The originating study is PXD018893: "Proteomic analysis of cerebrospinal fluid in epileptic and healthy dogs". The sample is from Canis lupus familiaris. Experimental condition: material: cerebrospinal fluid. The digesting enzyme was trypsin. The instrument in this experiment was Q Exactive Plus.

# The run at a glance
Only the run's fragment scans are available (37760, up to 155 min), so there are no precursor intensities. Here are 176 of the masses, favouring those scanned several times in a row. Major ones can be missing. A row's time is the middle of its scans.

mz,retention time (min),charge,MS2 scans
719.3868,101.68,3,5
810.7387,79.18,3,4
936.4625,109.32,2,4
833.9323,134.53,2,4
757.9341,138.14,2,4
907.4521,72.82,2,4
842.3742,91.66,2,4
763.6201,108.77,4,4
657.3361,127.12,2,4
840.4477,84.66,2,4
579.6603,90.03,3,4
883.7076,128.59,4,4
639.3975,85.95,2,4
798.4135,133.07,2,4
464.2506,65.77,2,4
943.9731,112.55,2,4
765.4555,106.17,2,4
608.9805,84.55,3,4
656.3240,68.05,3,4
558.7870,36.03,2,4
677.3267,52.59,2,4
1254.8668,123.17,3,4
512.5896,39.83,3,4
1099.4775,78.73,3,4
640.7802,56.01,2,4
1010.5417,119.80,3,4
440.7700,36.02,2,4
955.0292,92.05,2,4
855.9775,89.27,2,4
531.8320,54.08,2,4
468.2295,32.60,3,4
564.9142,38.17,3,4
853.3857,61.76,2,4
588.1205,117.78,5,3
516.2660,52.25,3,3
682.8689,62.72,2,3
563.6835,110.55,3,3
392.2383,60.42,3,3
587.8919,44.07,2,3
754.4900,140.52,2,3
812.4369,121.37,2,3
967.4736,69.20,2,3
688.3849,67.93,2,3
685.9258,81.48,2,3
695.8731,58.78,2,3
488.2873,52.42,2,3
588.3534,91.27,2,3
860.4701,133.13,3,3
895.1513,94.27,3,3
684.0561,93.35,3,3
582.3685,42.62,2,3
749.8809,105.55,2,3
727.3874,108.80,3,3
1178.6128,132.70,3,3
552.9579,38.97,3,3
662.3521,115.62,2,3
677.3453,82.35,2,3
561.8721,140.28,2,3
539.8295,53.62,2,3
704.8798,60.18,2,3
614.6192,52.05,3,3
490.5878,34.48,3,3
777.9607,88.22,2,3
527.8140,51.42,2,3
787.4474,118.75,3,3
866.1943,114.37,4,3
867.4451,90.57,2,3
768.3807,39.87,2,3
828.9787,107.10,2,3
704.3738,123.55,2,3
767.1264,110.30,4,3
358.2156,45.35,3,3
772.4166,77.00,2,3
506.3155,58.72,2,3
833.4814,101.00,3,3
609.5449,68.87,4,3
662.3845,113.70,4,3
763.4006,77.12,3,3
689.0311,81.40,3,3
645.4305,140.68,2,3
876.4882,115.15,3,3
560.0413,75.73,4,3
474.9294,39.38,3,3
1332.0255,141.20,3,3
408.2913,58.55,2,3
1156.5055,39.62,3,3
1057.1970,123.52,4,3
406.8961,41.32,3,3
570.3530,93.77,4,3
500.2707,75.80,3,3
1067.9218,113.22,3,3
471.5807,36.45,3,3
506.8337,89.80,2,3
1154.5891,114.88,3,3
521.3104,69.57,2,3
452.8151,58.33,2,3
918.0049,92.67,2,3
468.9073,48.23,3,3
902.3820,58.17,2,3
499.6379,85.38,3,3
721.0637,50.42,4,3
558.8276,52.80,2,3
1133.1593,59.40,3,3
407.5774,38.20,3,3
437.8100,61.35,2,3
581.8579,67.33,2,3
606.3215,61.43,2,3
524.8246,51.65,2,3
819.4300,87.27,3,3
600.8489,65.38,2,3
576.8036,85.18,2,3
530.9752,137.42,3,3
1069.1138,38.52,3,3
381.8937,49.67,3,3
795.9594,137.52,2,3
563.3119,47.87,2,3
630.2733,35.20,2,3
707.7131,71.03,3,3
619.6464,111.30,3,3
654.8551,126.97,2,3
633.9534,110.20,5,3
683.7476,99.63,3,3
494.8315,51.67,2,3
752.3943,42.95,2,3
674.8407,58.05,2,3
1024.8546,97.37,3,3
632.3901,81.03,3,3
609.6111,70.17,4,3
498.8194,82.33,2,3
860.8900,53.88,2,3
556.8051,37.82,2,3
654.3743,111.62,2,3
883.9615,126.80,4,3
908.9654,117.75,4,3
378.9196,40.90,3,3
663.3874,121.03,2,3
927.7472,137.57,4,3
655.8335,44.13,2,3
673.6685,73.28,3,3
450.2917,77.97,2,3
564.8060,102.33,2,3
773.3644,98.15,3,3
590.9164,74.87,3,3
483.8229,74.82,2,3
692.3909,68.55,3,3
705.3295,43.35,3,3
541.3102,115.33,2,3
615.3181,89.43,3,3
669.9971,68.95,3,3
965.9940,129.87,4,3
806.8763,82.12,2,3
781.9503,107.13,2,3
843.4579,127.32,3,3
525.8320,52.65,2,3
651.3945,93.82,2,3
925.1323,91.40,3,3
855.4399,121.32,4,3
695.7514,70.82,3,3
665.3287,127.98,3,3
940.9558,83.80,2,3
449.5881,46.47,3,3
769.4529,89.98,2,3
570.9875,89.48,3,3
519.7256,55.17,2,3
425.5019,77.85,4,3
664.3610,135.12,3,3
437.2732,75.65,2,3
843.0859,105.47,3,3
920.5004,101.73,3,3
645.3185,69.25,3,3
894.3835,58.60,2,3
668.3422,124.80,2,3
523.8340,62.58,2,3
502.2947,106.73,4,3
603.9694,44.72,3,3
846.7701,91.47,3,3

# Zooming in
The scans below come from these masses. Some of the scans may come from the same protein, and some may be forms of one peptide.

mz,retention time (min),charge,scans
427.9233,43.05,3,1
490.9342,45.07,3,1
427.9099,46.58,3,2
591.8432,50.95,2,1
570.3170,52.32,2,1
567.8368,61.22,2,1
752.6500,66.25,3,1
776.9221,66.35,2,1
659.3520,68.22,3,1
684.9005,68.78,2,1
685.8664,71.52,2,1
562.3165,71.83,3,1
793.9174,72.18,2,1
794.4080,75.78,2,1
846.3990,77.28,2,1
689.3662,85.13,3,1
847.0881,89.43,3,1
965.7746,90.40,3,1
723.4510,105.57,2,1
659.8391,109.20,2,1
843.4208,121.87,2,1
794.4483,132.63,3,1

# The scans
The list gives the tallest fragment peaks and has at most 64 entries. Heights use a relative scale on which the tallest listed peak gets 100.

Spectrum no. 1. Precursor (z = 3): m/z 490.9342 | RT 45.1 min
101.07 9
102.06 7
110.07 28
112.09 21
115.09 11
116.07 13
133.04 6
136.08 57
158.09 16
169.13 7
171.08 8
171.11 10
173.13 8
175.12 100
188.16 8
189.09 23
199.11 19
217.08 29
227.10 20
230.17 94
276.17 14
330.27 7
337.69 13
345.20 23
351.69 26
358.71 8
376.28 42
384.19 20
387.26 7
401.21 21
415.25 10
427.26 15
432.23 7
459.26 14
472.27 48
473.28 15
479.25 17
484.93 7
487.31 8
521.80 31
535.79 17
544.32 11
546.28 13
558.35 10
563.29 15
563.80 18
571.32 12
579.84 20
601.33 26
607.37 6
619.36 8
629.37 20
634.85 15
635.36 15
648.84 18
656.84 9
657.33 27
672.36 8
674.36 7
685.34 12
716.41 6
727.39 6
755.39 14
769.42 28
What each peak is:
102.06 → imm(E)
112.09 → imm(R-NH3)
158.09 → y1-NH3
175.12 → y1
230.17 → cleaved tag
345.20 → b1
351.69 → b4^2+
384.19 → y3-NH3
401.21 → y3
432.23 → b2
479.25 → b7^2+
484.93 → precursor-H2O^3+
535.79 → b8^2+
563.80 → y10^2+
571.32 → y5
648.84 → b10^2+
672.36 → y6
685.34 → b4-NH3
769.42 → y7
Sequence: (+229.16)-DSNRPTGIPER
Conf.: 0.99
Other possibilities: none
Protein: Ig-like domain-containing protein (A0A8I3QNK6)

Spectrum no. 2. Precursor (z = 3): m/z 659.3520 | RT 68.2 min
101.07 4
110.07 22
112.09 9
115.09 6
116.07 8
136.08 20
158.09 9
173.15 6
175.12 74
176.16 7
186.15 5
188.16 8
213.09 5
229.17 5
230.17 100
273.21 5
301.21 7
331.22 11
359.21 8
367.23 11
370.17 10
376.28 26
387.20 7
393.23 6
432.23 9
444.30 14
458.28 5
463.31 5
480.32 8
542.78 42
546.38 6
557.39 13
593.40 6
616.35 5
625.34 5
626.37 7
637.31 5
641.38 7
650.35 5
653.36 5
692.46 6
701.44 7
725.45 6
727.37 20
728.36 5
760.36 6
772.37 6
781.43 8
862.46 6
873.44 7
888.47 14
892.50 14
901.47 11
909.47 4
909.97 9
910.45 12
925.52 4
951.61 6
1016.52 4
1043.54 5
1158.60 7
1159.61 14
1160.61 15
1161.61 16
What each peak is:
112.09 → imm(R-NH3)
136.08 → imm(Y)
158.09 → y1-NH3
175.12 → y1
230.17 → cleaved tag
331.22 → b1
370.17 → y3-NH3
387.20 → y3
444.30 → b2
542.78 → y10^2+
557.39 → b3
625.34 → b9^2+
727.37 → y7
892.50 → b6
901.47 → b15^2+
Sequence: (+229.16)-TLIYGN(+0.98)SNRPSGVPDR
Conf.: 0.40
Other possibilities: (+229.16)-TIIYGN(+0.98)SNRPSGVPDR (0.40)
I/L variants: identical fragment masses.
Protein: Ig-like domain-containing protein (A0A8C0NZZ3)

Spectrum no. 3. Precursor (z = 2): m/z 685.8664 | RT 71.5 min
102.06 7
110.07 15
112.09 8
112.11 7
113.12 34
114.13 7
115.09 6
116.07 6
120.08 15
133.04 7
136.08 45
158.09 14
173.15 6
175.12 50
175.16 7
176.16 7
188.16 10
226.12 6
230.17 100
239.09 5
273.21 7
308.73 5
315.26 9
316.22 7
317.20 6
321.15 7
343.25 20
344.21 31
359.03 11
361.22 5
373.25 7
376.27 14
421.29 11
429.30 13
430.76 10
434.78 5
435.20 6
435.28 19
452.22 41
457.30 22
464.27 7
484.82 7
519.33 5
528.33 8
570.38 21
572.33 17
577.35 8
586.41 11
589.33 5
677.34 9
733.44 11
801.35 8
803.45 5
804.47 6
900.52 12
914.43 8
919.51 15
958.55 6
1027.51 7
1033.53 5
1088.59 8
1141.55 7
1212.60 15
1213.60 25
What each peak is:
112.09 → imm(R-NH3)
136.08 → imm(Y)
158.09 → y1-NH3
175.12 → y1
230.17 → cleaved tag
316.22 → a1
321.15 → y2-NH3
344.21 → b1
429.30 → a2
435.20 → y3-NH3
452.22 → y3
457.30 → b2
570.38 → b3
677.34 → precursor-NH3^2+
733.44 → b4
801.35 → y6
804.47 → b5
914.43 → y7
919.51 → b6
1027.51 → y8
1033.53 → b7
Sequence: (+229.16)-NIIYADNYR
Conf.: 0.99
Other possibilities: none
Protein: Immunoglobulin V-set domain-containing protein (A0A8I3PGC2)

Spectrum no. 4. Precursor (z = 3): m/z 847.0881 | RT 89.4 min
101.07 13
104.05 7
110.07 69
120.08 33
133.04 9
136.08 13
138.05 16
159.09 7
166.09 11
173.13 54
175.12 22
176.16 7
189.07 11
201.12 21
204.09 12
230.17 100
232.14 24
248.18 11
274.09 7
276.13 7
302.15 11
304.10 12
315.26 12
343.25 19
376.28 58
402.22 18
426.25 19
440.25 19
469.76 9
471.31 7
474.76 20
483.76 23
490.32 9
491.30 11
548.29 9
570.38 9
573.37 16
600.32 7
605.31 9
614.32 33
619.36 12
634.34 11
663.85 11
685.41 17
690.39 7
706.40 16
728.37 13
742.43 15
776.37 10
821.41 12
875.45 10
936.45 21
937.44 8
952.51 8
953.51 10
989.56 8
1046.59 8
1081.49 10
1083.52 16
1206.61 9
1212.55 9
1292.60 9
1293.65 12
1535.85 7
What each peak is:
101.07 → imm(Q)
110.07 → imm(H)
120.08 → imm(F)
230.17 → cleaved tag
315.26 → a1
343.25 → b1
376.28 → y1
440.25 → b6^2+
474.76 → b7-H2O^2+
483.76 → b7^2+
491.30 → y2
548.29 → b8-H2O^2+
570.38 → b3
605.31 → b9-H2O^2+
614.32 → b9^2+
619.36 → y3
663.85 → b10^2+
685.41 → b4
706.40 → y4
728.37 → b11^2+
742.43 → b5
821.41 → y5
936.45 → y6
1083.52 → y7
1212.55 → y8
Sequence: (+229.16)-IINN(+0.98)GHSFNVEFDDSQDK(+229.16) isolated at M+1
Conf.: 0.90
Other possibilities: none
Protein: Carbonic anhydrase (CA2, A0A8C0MM32)

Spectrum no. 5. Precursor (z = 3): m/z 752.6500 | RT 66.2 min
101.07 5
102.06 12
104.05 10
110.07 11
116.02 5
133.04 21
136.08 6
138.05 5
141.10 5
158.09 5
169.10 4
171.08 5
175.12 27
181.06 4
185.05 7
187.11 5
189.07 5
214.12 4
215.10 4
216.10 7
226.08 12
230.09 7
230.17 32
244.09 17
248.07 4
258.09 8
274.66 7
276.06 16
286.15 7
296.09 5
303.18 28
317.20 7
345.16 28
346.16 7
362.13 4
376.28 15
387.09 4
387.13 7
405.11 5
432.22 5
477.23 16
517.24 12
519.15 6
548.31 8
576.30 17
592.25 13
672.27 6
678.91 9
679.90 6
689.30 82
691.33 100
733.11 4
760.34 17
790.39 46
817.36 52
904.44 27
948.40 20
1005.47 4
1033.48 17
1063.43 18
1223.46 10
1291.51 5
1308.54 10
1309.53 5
What each peak is:
101.07 → imm(Q)
102.06 → imm(E)
104.05 → imm(M)
133.04 → imm(C(cam))
141.10 → int. AP-CO
158.09 → y1-NH3
169.10 → int. AP
175.12 → y1
187.11 → int. VD-CO
189.07 → int. MG
214.12 → int. VN
215.10 → int. VD
216.10 → int. NE-CO
226.08 → int. NE-H2O
230.17 → cleaved tag
244.09 → int. NE
248.07 → int. C(+57.02)D-CO
276.06 → int. C(+57.02)D
286.15 → y2-NH3
303.18 → y2
317.20 → b1
345.16 → y5^2+
387.13 → int. PC(+57.02)E
405.11 → int. EC(+57.02)D
432.22 → y3
477.23 → b2
519.15 → int. NEC(+57.02)D
548.31 → a3
576.30 → b3
592.25 → y4
672.27 → y5-NH3
689.30 → y5
691.33 → b4
760.34 → y6
790.39 → b5
817.36 → y7
904.44 → b6
948.40 → y8
1033.48 → b7
1063.43 → y9
1223.46 → y10
1291.51 → b9-NH3
1308.54 → b9
Sequence: (+229.16)-SC(+57.02)VDVNEC(+57.02)DMGAPC(+57.02)EQR
Conf.: 0.99
Other possibilities: none
Protein: EGF-containing fibulin-like extracellular matrix protein 2 (EFEMP2, A0A8C0NH28)

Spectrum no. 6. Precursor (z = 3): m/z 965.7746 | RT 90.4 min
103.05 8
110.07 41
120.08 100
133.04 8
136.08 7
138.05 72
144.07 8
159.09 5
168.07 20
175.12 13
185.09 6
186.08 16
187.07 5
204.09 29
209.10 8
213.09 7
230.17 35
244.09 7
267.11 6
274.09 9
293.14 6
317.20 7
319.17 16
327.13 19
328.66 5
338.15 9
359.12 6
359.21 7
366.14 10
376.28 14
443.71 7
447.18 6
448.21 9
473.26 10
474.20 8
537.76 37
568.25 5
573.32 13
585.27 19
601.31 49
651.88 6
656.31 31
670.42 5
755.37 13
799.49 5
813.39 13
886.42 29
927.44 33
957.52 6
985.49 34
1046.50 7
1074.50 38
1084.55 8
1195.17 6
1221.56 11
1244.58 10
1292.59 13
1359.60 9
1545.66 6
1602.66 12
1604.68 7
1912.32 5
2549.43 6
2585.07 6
What each peak is:
110.07 → imm(H)
120.08 → imm(F)
133.04 → imm(C(cam))
175.12 → y1
185.09 → int. PD-CO
187.07 → int. GE
209.10 → int. AH
213.09 → int. PD
230.17 → cleaved tag
244.09 → int. GGE
267.11 → int. HE
293.14 → y5^2+
319.17 → y3
327.13 → int. PDN
328.66 → y6^2+
338.15 → int. AHE
359.12 → int. GGED
359.21 → b1
443.71 → y8^2+
448.21 → y4
473.26 → b2
474.20 → int. PDNF
568.25 → y5-NH3
573.32 → a3
585.27 → y5
601.31 → b3
656.31 → y6
755.37 → y7
813.39 → b5
886.42 → y8
927.44 → b6
985.49 → y9
1046.50 → a7
1074.50 → b7
1084.55 → y10
1221.56 → b8
1244.58 → y11
1292.59 → b9
1359.60 → y12
1545.66 → y14
Sequence: (+229.16)-ENQPDNFFAGGEDC(+57.02)VVMVAHESGR isolated at M+1
Conf.: 0.99
Other possibilities: none
Protein: Neurocan core protein (NCAN, A0A8C0TB15)

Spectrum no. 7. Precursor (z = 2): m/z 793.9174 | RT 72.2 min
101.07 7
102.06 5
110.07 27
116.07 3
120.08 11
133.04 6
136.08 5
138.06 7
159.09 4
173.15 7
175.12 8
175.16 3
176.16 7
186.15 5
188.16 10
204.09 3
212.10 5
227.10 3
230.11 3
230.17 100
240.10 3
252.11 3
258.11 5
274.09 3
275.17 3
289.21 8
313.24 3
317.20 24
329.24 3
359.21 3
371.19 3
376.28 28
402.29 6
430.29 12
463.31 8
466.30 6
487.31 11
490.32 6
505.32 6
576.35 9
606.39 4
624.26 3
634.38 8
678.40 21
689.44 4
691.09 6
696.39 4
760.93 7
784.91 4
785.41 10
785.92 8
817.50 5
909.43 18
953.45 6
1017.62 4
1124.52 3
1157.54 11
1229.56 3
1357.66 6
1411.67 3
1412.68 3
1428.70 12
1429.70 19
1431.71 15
What each peak is:
120.08 → imm(F)
133.04 → imm(C(cam))
230.17 → cleaved tag
289.21 → a1
317.20 → b1
376.28 → y1
402.29 → a2
430.29 → b2
463.31 → y2
487.31 → b3
634.38 → b4
678.40 → y4
784.91 → precursor-H2O^2+
785.41 → precursor-NH3^2+
909.43 → b6
953.45 → y6
1124.52 → b8
1157.54 → y8
Sequence: (+229.16)-SLGFC(+57.02)DTNSK(+229.16)
Conf.: 0.99
Other possibilities: none
Protein: Complement C1q subcomponent subunit A (C1QA, J9P4B4)

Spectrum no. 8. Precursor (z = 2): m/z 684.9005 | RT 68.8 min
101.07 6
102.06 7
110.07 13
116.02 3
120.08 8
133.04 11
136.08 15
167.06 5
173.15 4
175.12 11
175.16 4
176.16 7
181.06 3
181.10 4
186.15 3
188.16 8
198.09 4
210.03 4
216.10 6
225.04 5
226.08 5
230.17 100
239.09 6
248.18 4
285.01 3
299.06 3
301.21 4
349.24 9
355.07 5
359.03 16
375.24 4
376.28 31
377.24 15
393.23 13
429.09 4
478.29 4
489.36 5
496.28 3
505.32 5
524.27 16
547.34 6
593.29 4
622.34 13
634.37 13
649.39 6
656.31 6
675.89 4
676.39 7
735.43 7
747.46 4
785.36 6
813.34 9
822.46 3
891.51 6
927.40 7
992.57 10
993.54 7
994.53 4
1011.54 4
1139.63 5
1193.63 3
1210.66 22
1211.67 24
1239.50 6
What each peak is:
120.08 → imm(F)
230.17 → cleaved tag
349.24 → a1
376.28 → y1
377.24 → b1
478.29 → b2
547.34 → y3
622.34 → b4
634.37 → y4
675.89 → precursor-H2O^2+
676.39 → precursor-NH3^2+
735.43 → b5
747.46 → y5
822.46 → b6
891.51 → y7
992.57 → y8
Sequence: (+229.16)-FTGSISGNK(+229.16)
Conf.: 0.99
Other possibilities: none
Protein: Ig-like domain-containing protein (A0A8C0P9H4)

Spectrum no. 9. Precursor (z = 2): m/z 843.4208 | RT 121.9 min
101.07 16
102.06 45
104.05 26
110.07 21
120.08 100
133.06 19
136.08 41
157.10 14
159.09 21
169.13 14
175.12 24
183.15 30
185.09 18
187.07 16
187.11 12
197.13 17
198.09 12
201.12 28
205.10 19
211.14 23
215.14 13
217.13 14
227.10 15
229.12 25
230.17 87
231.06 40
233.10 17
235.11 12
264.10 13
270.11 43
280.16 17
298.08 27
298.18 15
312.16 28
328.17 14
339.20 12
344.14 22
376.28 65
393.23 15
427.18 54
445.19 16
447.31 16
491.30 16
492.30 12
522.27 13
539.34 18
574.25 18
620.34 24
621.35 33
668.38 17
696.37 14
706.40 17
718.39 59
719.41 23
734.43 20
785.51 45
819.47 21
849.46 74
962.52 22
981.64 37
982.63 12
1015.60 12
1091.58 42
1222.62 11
What each peak is:
102.06 → imm(E)
104.05 → imm(M)
133.06 → y1
136.08 → imm(Y)
230.17 → cleaved tag
264.10 → y2
522.27 → b2
621.35 → b3
734.43 → b4
849.46 → b5
1091.58 → b7
1222.62 → b8
Sequence: (+229.16)-EYVLDLEMVTMN
Conf.: 0.98
Other possibilities: none
Protein: EGF-containing fibulin-like extracellular matrix protein 2 (EFEMP2, A0A8C0NH28)

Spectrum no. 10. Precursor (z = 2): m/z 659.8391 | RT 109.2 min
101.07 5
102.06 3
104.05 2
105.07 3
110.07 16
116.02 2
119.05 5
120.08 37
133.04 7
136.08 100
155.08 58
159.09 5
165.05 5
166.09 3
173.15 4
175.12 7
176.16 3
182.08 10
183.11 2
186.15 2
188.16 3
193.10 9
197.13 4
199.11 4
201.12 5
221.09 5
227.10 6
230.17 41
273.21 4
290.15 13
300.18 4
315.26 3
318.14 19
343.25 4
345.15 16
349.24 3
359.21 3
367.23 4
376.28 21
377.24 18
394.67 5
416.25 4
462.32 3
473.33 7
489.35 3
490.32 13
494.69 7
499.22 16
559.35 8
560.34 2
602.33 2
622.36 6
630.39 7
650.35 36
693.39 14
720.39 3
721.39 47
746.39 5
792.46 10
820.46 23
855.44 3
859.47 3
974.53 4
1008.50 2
What each peak is:
120.08 → imm(F)
133.04 → imm(C(cam))
136.08 → imm(Y)
155.08 → int. PG
182.08 → y1
193.10 → int. GY-CO
197.13 → int. VP
221.09 → int. GY
230.17 → cleaved tag
318.14 → int. PGY
345.15 → y2
349.24 → a1
377.24 → b1
462.32 → a2
490.32 → b2
499.22 → y4
622.36 → a3
650.35 → b3
693.39 → a4
721.39 → b4
792.46 → a5
820.46 → b5
974.53 → b7
Sequence: (+229.16)-FIC(+57.02)AVPGYY
Conf.: 0.99
Other possibilities: none
Protein: Complement C1q subcomponent subunit A (C1QA, J9P4B4)

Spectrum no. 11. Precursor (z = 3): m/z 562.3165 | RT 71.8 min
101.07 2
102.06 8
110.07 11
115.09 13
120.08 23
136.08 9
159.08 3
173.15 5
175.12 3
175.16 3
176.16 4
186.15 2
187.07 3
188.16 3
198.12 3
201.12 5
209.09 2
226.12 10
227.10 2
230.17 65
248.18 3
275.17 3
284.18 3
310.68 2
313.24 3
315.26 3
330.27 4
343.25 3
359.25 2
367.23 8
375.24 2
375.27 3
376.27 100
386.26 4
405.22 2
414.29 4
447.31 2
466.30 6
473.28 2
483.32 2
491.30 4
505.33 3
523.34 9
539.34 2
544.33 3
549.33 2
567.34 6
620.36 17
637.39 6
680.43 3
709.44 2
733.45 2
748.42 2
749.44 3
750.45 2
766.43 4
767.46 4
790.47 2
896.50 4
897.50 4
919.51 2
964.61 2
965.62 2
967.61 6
What each peak is:
102.06 → imm(E)
120.08 → imm(F)
159.08 → int. GE-CO
187.07 → int. GE
230.17 → cleaved tag
310.68 → b3^2+
359.25 → y1-NH3
367.23 → b4^2+
376.27 → y1
505.33 → b2
523.34 → y2
620.36 → b3
637.39 → y3
733.45 → b4
748.42 → y4-H2O
766.43 → y4
790.47 → b5
919.51 → b6
Sequence: FK(+229.16)DLGEENFK(+229.16)
Conf.: 0.99
Other possibilities: none
Protein: Albumin (ALB, P02768, Homo sapiens), a common contaminant

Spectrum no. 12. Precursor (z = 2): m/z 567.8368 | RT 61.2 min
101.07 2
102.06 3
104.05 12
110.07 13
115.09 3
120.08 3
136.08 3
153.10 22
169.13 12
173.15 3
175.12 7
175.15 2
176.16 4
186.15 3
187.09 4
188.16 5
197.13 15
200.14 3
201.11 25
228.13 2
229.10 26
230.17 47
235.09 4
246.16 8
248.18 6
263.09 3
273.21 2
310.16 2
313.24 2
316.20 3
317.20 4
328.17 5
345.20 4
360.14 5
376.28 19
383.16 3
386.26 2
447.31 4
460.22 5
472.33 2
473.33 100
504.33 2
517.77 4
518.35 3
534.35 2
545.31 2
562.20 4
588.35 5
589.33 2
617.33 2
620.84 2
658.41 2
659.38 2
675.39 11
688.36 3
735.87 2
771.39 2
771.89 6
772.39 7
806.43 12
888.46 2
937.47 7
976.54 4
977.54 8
What each peak is:
230.17 → cleaved tag
376.28 → y1
447.31 → y2
518.35 → y3
589.33 → a4
617.33 → b4
688.36 → b5
Sequence: (+229.16)-GSGWAAK(+229.16)
Conf.: 0.90
Other possibilities: none
Protein: PSI domain-containing protein (A0A8C0MAE0)

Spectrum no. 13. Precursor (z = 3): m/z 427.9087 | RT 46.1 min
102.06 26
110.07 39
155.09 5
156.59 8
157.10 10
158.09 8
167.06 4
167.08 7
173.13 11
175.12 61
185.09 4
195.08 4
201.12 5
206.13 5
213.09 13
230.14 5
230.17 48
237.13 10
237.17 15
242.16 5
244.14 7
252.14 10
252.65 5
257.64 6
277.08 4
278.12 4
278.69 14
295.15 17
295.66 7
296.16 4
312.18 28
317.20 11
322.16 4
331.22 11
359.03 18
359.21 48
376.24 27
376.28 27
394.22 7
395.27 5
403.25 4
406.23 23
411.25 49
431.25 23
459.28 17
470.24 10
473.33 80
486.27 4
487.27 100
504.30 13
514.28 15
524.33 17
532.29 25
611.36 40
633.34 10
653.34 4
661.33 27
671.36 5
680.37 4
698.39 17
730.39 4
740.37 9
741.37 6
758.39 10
What each peak is:
102.06 → imm(E)
110.07 → imm(H)
156.59 → y2^2+
157.10 → int. PS-CO
158.09 → y1-NH3
167.08 → int. PS-H2O
173.13 → int. SI-CO
175.12 → y1
185.09 → int. PS
201.12 → int. SI
206.13 → y3^2+
230.17 → cleaved tag
237.13 → int. VH
295.15 → y2-NH3
312.18 → y2
331.22 → a1
359.21 → b1
394.22 → y3-NH3
411.25 → y3
459.28 → a2
470.24 → b2-NH3
487.27 → b2
524.33 → y4
611.36 → y5
653.34 → b4-H2O
671.36 → b4
698.39 → y6
730.39 → a5
740.37 → b5-H2O
741.37 → b5-NH3
758.39 → b5
Sequence: (+229.16)-EQPSSIVHR
Conf.: 0.99
Other possibilities: none
Protein: EGF-containing fibulin-like extracellular matrix protein 2 (EFEMP2, A0A8C0NH28)

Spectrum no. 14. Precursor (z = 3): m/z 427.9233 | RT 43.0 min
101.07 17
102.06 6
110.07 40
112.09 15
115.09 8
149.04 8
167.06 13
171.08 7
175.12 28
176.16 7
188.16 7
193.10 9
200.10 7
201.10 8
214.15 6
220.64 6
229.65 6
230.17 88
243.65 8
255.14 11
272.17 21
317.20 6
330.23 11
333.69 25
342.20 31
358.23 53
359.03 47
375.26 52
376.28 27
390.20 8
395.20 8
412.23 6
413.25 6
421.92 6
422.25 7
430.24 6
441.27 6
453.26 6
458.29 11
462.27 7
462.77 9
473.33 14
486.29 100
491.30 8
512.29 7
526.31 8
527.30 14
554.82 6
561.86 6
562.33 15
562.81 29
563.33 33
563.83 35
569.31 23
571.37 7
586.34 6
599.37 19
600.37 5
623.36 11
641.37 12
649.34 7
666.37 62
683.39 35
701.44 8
What each peak is:
101.07 → imm(Q)
112.09 → imm(R-NH3)
175.12 → y1
230.17 → cleaved tag
255.14 → y2-NH3
272.17 → y2
330.23 → a1
333.69 → y6-NH3^2+
342.20 → y6^2+
358.23 → b1
412.23 → int. PGTR
421.92 → precursor-H2O^3+
422.25 → precursor-NH3^3+
458.29 → a2
462.77 → y8^2+
486.29 → b2
512.29 → y4-NH3
569.31 → y5-NH3
571.37 → a3
586.34 → y5
599.37 → b3
666.37 → y6-NH3
683.39 → y6
Sequence: (+229.16)-QQLPGTRPR
Conf.: 0.99
Other possibilities: none
Protein: Ig-like domain-containing protein (A0A8C0NZZ3)

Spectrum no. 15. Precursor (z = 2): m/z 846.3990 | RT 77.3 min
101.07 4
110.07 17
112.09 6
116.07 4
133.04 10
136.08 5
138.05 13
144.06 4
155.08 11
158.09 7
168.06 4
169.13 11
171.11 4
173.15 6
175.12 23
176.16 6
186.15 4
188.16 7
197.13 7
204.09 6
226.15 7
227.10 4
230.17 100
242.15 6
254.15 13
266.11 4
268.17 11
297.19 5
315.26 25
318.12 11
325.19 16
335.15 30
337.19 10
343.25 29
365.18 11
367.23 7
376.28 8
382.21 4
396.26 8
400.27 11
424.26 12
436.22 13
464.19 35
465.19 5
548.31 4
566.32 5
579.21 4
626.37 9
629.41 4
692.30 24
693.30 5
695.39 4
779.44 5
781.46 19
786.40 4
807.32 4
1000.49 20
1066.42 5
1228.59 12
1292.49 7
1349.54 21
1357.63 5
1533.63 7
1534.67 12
What each peak is:
112.09 → imm(R-NH3)
133.04 → imm(C(cam))
158.09 → y1-NH3
175.12 → y1
230.17 → cleaved tag
315.26 → a1
318.12 → y2-NH3
335.15 → y2
343.25 → b1
400.27 → b2
464.19 → y3
579.21 → y4
626.37 → b4
692.30 → y5
786.40 → b5
1000.49 → b7
1228.59 → b9
1349.54 → y11
Sequence: (+229.16)-IGPEC(+57.02)VDIDEC(+57.02)R
Conf.: 0.99
Other possibilities: none
Protein: EGF-containing fibulin-like extracellular matrix protein 2 (EFEMP2, A0A8C0NH28)

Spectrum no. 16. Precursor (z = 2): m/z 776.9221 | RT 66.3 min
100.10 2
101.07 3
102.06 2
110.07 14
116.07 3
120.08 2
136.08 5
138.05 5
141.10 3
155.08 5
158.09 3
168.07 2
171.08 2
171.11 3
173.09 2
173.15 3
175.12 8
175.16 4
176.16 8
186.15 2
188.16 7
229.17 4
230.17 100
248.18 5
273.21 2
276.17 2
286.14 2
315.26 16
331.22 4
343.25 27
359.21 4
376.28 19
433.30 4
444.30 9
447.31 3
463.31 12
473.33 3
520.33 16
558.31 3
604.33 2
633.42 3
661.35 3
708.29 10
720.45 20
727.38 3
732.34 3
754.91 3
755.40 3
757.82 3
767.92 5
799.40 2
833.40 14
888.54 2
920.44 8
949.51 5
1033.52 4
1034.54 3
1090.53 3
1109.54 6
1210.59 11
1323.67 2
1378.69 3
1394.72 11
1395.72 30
What each peak is:
230.17 → cleaved tag
315.26 → a1
343.25 → b1
376.28 → y1
444.30 → b2
463.31 → y2
520.33 → y3
604.33 → b3
633.42 → y4
661.35 → b4
720.45 → y5
767.92 → precursor-H2O^2+
833.40 → b6
920.44 → b7
949.51 → y8
1033.52 → b8
1090.53 → b9
1109.54 → y9
1210.59 → y10
Sequence: (+229.16)-ITC(+57.02)GGDSIGSK(+229.16)
Conf.: 0.95
Other possibilities: none
Protein: Ig-like domain-containing protein (A0A8I3QNK6)

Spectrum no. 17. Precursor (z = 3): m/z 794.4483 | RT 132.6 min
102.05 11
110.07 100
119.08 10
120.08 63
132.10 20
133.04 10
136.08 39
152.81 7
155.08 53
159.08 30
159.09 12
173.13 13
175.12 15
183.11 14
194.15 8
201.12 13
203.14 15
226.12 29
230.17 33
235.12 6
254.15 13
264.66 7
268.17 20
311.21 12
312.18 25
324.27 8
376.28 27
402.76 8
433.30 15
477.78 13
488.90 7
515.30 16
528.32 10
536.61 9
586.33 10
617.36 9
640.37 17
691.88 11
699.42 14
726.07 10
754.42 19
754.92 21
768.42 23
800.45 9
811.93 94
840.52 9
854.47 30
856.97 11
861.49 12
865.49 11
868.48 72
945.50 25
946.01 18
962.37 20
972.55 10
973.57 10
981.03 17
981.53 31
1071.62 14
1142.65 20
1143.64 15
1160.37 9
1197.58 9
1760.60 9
What each peak is: none made
Sequence: no reliable match

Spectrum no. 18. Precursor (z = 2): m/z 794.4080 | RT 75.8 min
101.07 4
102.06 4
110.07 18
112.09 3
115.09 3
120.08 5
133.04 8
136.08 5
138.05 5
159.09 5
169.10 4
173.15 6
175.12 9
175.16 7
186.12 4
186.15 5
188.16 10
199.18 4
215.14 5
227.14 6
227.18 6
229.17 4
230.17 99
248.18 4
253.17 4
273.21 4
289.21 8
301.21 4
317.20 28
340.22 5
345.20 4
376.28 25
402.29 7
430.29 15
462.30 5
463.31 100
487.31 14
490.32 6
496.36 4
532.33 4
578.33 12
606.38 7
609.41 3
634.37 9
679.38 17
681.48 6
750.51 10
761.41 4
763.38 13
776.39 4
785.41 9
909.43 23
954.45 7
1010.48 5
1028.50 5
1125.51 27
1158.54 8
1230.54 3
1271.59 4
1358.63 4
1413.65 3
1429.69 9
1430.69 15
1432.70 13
Against scan 7, the neutral mass is about 0.98 Da heavier. The peaks in common include scan 7's b1, b2, b3, b4, b6, y1 and y2. Moved by the same mass: scan 7's b8 to 1125.51, y4 to 679.38, y6 to 954.45, y8 to 1158.54.
What each peak is:
120.08 → imm(F)
133.04 → imm(C(cam))
230.17 → cleaved tag
289.21 → a1
317.20 → b1
376.28 → y1
402.29 → a2
430.29 → b2
463.31 → y2
487.31 → b3
578.33 → y3
606.38 → a4
634.37 → b4
679.38 → y4
776.39 → b5-H2O
785.41 → precursor-H2O^2+
909.43 → b6
954.45 → y6
1010.48 → b7
1125.51 → b8
1158.54 → y8
Sequence: (+229.16)-SLGFC(+57.02)DTN(+0.98)SK(+229.16)
Conf.: 0.99
Other possibilities: none
Protein: Complement C1q subcomponent subunit A (C1QA, J9P4B4)

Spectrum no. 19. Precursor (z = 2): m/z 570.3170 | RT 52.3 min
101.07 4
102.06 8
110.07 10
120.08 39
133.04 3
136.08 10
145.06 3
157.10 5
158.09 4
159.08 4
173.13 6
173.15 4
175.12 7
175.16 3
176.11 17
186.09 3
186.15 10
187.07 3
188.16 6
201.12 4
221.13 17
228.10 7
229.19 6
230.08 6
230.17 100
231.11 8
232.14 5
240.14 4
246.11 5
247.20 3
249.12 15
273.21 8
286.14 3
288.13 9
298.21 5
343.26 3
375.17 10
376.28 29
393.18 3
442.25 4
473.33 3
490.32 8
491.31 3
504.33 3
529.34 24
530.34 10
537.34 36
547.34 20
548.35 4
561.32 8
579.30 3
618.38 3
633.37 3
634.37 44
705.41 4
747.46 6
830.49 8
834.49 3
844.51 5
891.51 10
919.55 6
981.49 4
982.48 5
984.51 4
Against scan 8, this peptide measures about 229.17 Da lighter. The peaks in common include scan 8's y1, y3, y4, y5 and y7. Moved by the same mass: that scan's b2 to 249.12, b4 to 393.18.
What each peak is:
120.08 → imm(F)
221.13 → a2
228.10 → int. TGS-H2O
230.17 → cleaved tag
231.11 → b2-H2O
246.11 → int. TGS
249.12 → b2
288.13 → b3-H2O
375.17 → b4-H2O
376.28 → y1
393.18 → b4
490.32 → y2
547.34 → y3
634.37 → y4
747.46 → y5
834.49 → y6
891.51 → y7
Sequence: FTGSISGNK(+229.16)
Conf.: 0.99
Other possibilities: none
Protein: Ig-like domain-containing protein (A0A8C0P9H4)

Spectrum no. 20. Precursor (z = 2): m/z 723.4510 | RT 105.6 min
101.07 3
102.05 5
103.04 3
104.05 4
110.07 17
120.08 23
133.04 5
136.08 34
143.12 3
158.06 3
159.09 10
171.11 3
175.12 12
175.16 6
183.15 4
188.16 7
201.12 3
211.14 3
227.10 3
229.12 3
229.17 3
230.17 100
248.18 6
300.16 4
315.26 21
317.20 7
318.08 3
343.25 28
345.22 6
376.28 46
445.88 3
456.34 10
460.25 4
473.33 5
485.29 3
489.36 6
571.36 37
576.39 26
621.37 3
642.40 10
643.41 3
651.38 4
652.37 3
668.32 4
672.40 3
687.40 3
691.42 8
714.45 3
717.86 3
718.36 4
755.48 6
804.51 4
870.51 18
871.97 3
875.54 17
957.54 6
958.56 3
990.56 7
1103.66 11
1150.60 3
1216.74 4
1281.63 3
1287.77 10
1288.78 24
What each peak is:
201.12 → int. SI
229.12 → int. LD
230.17 → cleaved tag
300.16 → int. LDA
315.26 → a1
343.25 → b1
376.28 → y1
456.34 → b2
489.36 → y2
571.36 → b3
576.39 → y3
642.40 → b4
691.42 → y4
714.45 → precursor-H2O^2+
755.48 → b5
804.51 → y5
870.51 → b6
875.54 → y6
957.54 → b7
990.56 → y7
1103.66 → y8
Sequence: (+229.16)-ILDALDSIK(+229.16)
Conf.: 0.99
Other possibilities: none
Protein: Carbonic anhydrase (CA2, A0A8C0MM32)

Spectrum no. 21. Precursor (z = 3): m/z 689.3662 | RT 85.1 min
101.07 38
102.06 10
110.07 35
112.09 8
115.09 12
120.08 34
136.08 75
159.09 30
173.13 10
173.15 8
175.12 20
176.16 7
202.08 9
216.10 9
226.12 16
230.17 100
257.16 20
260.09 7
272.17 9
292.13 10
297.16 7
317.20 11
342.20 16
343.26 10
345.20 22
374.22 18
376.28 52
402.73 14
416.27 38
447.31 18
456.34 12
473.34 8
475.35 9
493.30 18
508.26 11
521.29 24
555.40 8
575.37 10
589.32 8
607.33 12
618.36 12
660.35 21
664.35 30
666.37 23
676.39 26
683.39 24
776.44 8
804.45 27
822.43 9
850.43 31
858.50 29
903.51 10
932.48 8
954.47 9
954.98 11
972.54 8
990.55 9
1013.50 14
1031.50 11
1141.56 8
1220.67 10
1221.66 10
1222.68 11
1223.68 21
What each peak is:
101.07 → imm(Q)
112.09 → imm(R-NH3)
136.08 → imm(Y)
159.09 → imm(W)
175.12 → y1
230.17 → cleaved tag
272.17 → y2
317.20 → a1
342.20 → y6^2+
345.20 → b1
508.26 → b2
589.32 → b3-H2O
607.33 → b3
664.35 → b4
666.37 → y6-NH3
683.39 → y6
822.43 → a5
850.43 → b5
1013.50 → b6
1141.56 → b7
Sequence: (+229.16)-DYVGWYQQLPGTRPR isolated at M+1
Conf.: 0.99
Other possibilities: none
Protein: Ig-like domain-containing protein (A0A8C0NZZ3)

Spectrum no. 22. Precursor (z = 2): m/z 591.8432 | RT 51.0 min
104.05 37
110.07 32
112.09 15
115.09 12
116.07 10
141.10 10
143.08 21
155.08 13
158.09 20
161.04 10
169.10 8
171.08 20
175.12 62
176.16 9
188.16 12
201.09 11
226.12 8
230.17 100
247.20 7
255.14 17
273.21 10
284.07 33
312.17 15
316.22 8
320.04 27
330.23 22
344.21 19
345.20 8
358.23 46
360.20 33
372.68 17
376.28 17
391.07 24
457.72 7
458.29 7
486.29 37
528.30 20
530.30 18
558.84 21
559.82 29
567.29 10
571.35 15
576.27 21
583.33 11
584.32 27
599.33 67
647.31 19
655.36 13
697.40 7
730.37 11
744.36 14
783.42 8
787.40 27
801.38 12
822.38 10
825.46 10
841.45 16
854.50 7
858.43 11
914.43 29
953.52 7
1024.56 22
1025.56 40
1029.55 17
What each peak is:
112.09 → imm(R-NH3)
158.09 → y1-NH3
175.12 → y1
230.17 → cleaved tag
255.14 → y2-NH3
312.17 → y3-NH3
330.23 → a1
358.23 → b1
458.29 → a2
486.29 → b2
567.29 → y6-NH3
583.33 → precursor-NH3^2+
584.32 → y6
697.40 → y7
825.46 → y8
854.50 → b6
Sequence: (+229.16)-QQLPGTGPR
Conf.: 0.99
Other possibilities: none
Protein: a variant or close relative of Ig-like domain-containing protein (A0A8C0NZZ3)

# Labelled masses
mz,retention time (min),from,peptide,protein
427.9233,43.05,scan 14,(+229.16)-QQLPGTRPR,Ig-like domain-containing protein (A0A8C0NZZ3)
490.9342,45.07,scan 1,(+229.16)-DSNRPTGIPER,Ig-like domain-containing protein (A0A8I3QNK6)
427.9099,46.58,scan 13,(+229.16)-EQPSSIVHR,EFEMP2
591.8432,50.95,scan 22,(+229.16)-QQLPGTGPR,a variant or close relative of Ig-like domain-containing protein (A0A8C0NZZ3)
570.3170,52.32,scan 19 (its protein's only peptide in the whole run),FTGSISGNK(+229.16),Ig-like domain-containing protein (A0A8C0P9H4) (rests on one peptide)
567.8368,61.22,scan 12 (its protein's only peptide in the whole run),(+229.16)-GSGWAAK(+229.16),PSI domain-containing protein (A0A8C0MAE0) (rests on one peptide)
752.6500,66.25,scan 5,(+229.16)-SC(+57.02)VDVNEC(+57.02)DMGAPC(+57.02)EQR,EFEMP2
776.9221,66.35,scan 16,(+229.16)-ITC(+57.02)GGDSIGSK(+229.16),Ig-like domain-containing protein (A0A8I3QNK6)
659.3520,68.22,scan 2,(+229.16)-TLIYGN(+0.98)SNRPSGVPDR (I or L uncertain),Ig-like domain-containing protein (A0A8C0NZZ3)
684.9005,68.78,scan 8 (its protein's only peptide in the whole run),(+229.16)-FTGSISGNK(+229.16),Ig-like domain-containing protein (A0A8C0P9H4) (rests on one peptide)
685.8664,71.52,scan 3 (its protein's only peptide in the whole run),(+229.16)-NIIYADNYR,Immunoglobulin V-set domain-containing protein (A0A8I3PGC2) (rests on one peptide)
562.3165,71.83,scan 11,FK(+229.16)DLGEENFK(+229.16),"ALB of Homo sapiens, a contaminant"
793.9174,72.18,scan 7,(+229.16)-SLGFC(+57.02)DTNSK(+229.16),C1QA
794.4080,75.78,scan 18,(+229.16)-SLGFC(+57.02)DTN(+0.98)SK(+229.16),C1QA
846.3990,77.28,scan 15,(+229.16)-IGPEC(+57.02)VDIDEC(+57.02)R,EFEMP2
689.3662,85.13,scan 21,(+229.16)-DYVGWYQQLPGTRPR isolated at M+1,Ig-like domain-containing protein (A0A8C0NZZ3)
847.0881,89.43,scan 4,(+229.16)-IINN(+0.98)GHSFNVEFDDSQDK(+229.16) isolated at M+1,CA2
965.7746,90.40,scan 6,(+229.16)-ENQPDNFFAGGEDC(+57.02)VVMVAHESGR isolated at M+1,NCAN
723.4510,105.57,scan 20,(+229.16)-ILDALDSIK(+229.16),CA2
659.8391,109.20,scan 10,(+229.16)-FIC(+57.02)AVPGYY,C1QA
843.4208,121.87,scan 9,(+229.16)-EYVLDLEMVTMN,EFEMP2
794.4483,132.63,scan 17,not assigned,-

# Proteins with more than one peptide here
- Scans 1 and 16: 2 peptides of Ig-like domain-containing protein (A0A8I3QNK6). These scans cover residues 39-49 and 69-79 of its 239 residues.
- Scans 2, 14, 21 and 22: 4 peptides of Ig-like domain-containing protein (A0A8C0NZZ3) or of its close relatives.
- Scans 4 and 20: 2 peptides of Carbonic anhydrase (CA2, A0A8C0MM32). These scans cover residues 97-114 and 197-205 of its 298 residues.
- Scans 5, 9, 13 and 15: 4 peptides of EGF-containing fibulin-like extracellular matrix protein 2 (EFEMP2, A0A8C0NH28). These scans cover residues 158-169, 200-216, 338-346 and 410-421 of its 443 residues.
- Scans 7, 10 and 18: 2 peptides of Complement C1q subcomponent subunit A (C1QA, J9P4B4). These scans cover residues 170-178 and 205-214 of its 264 residues.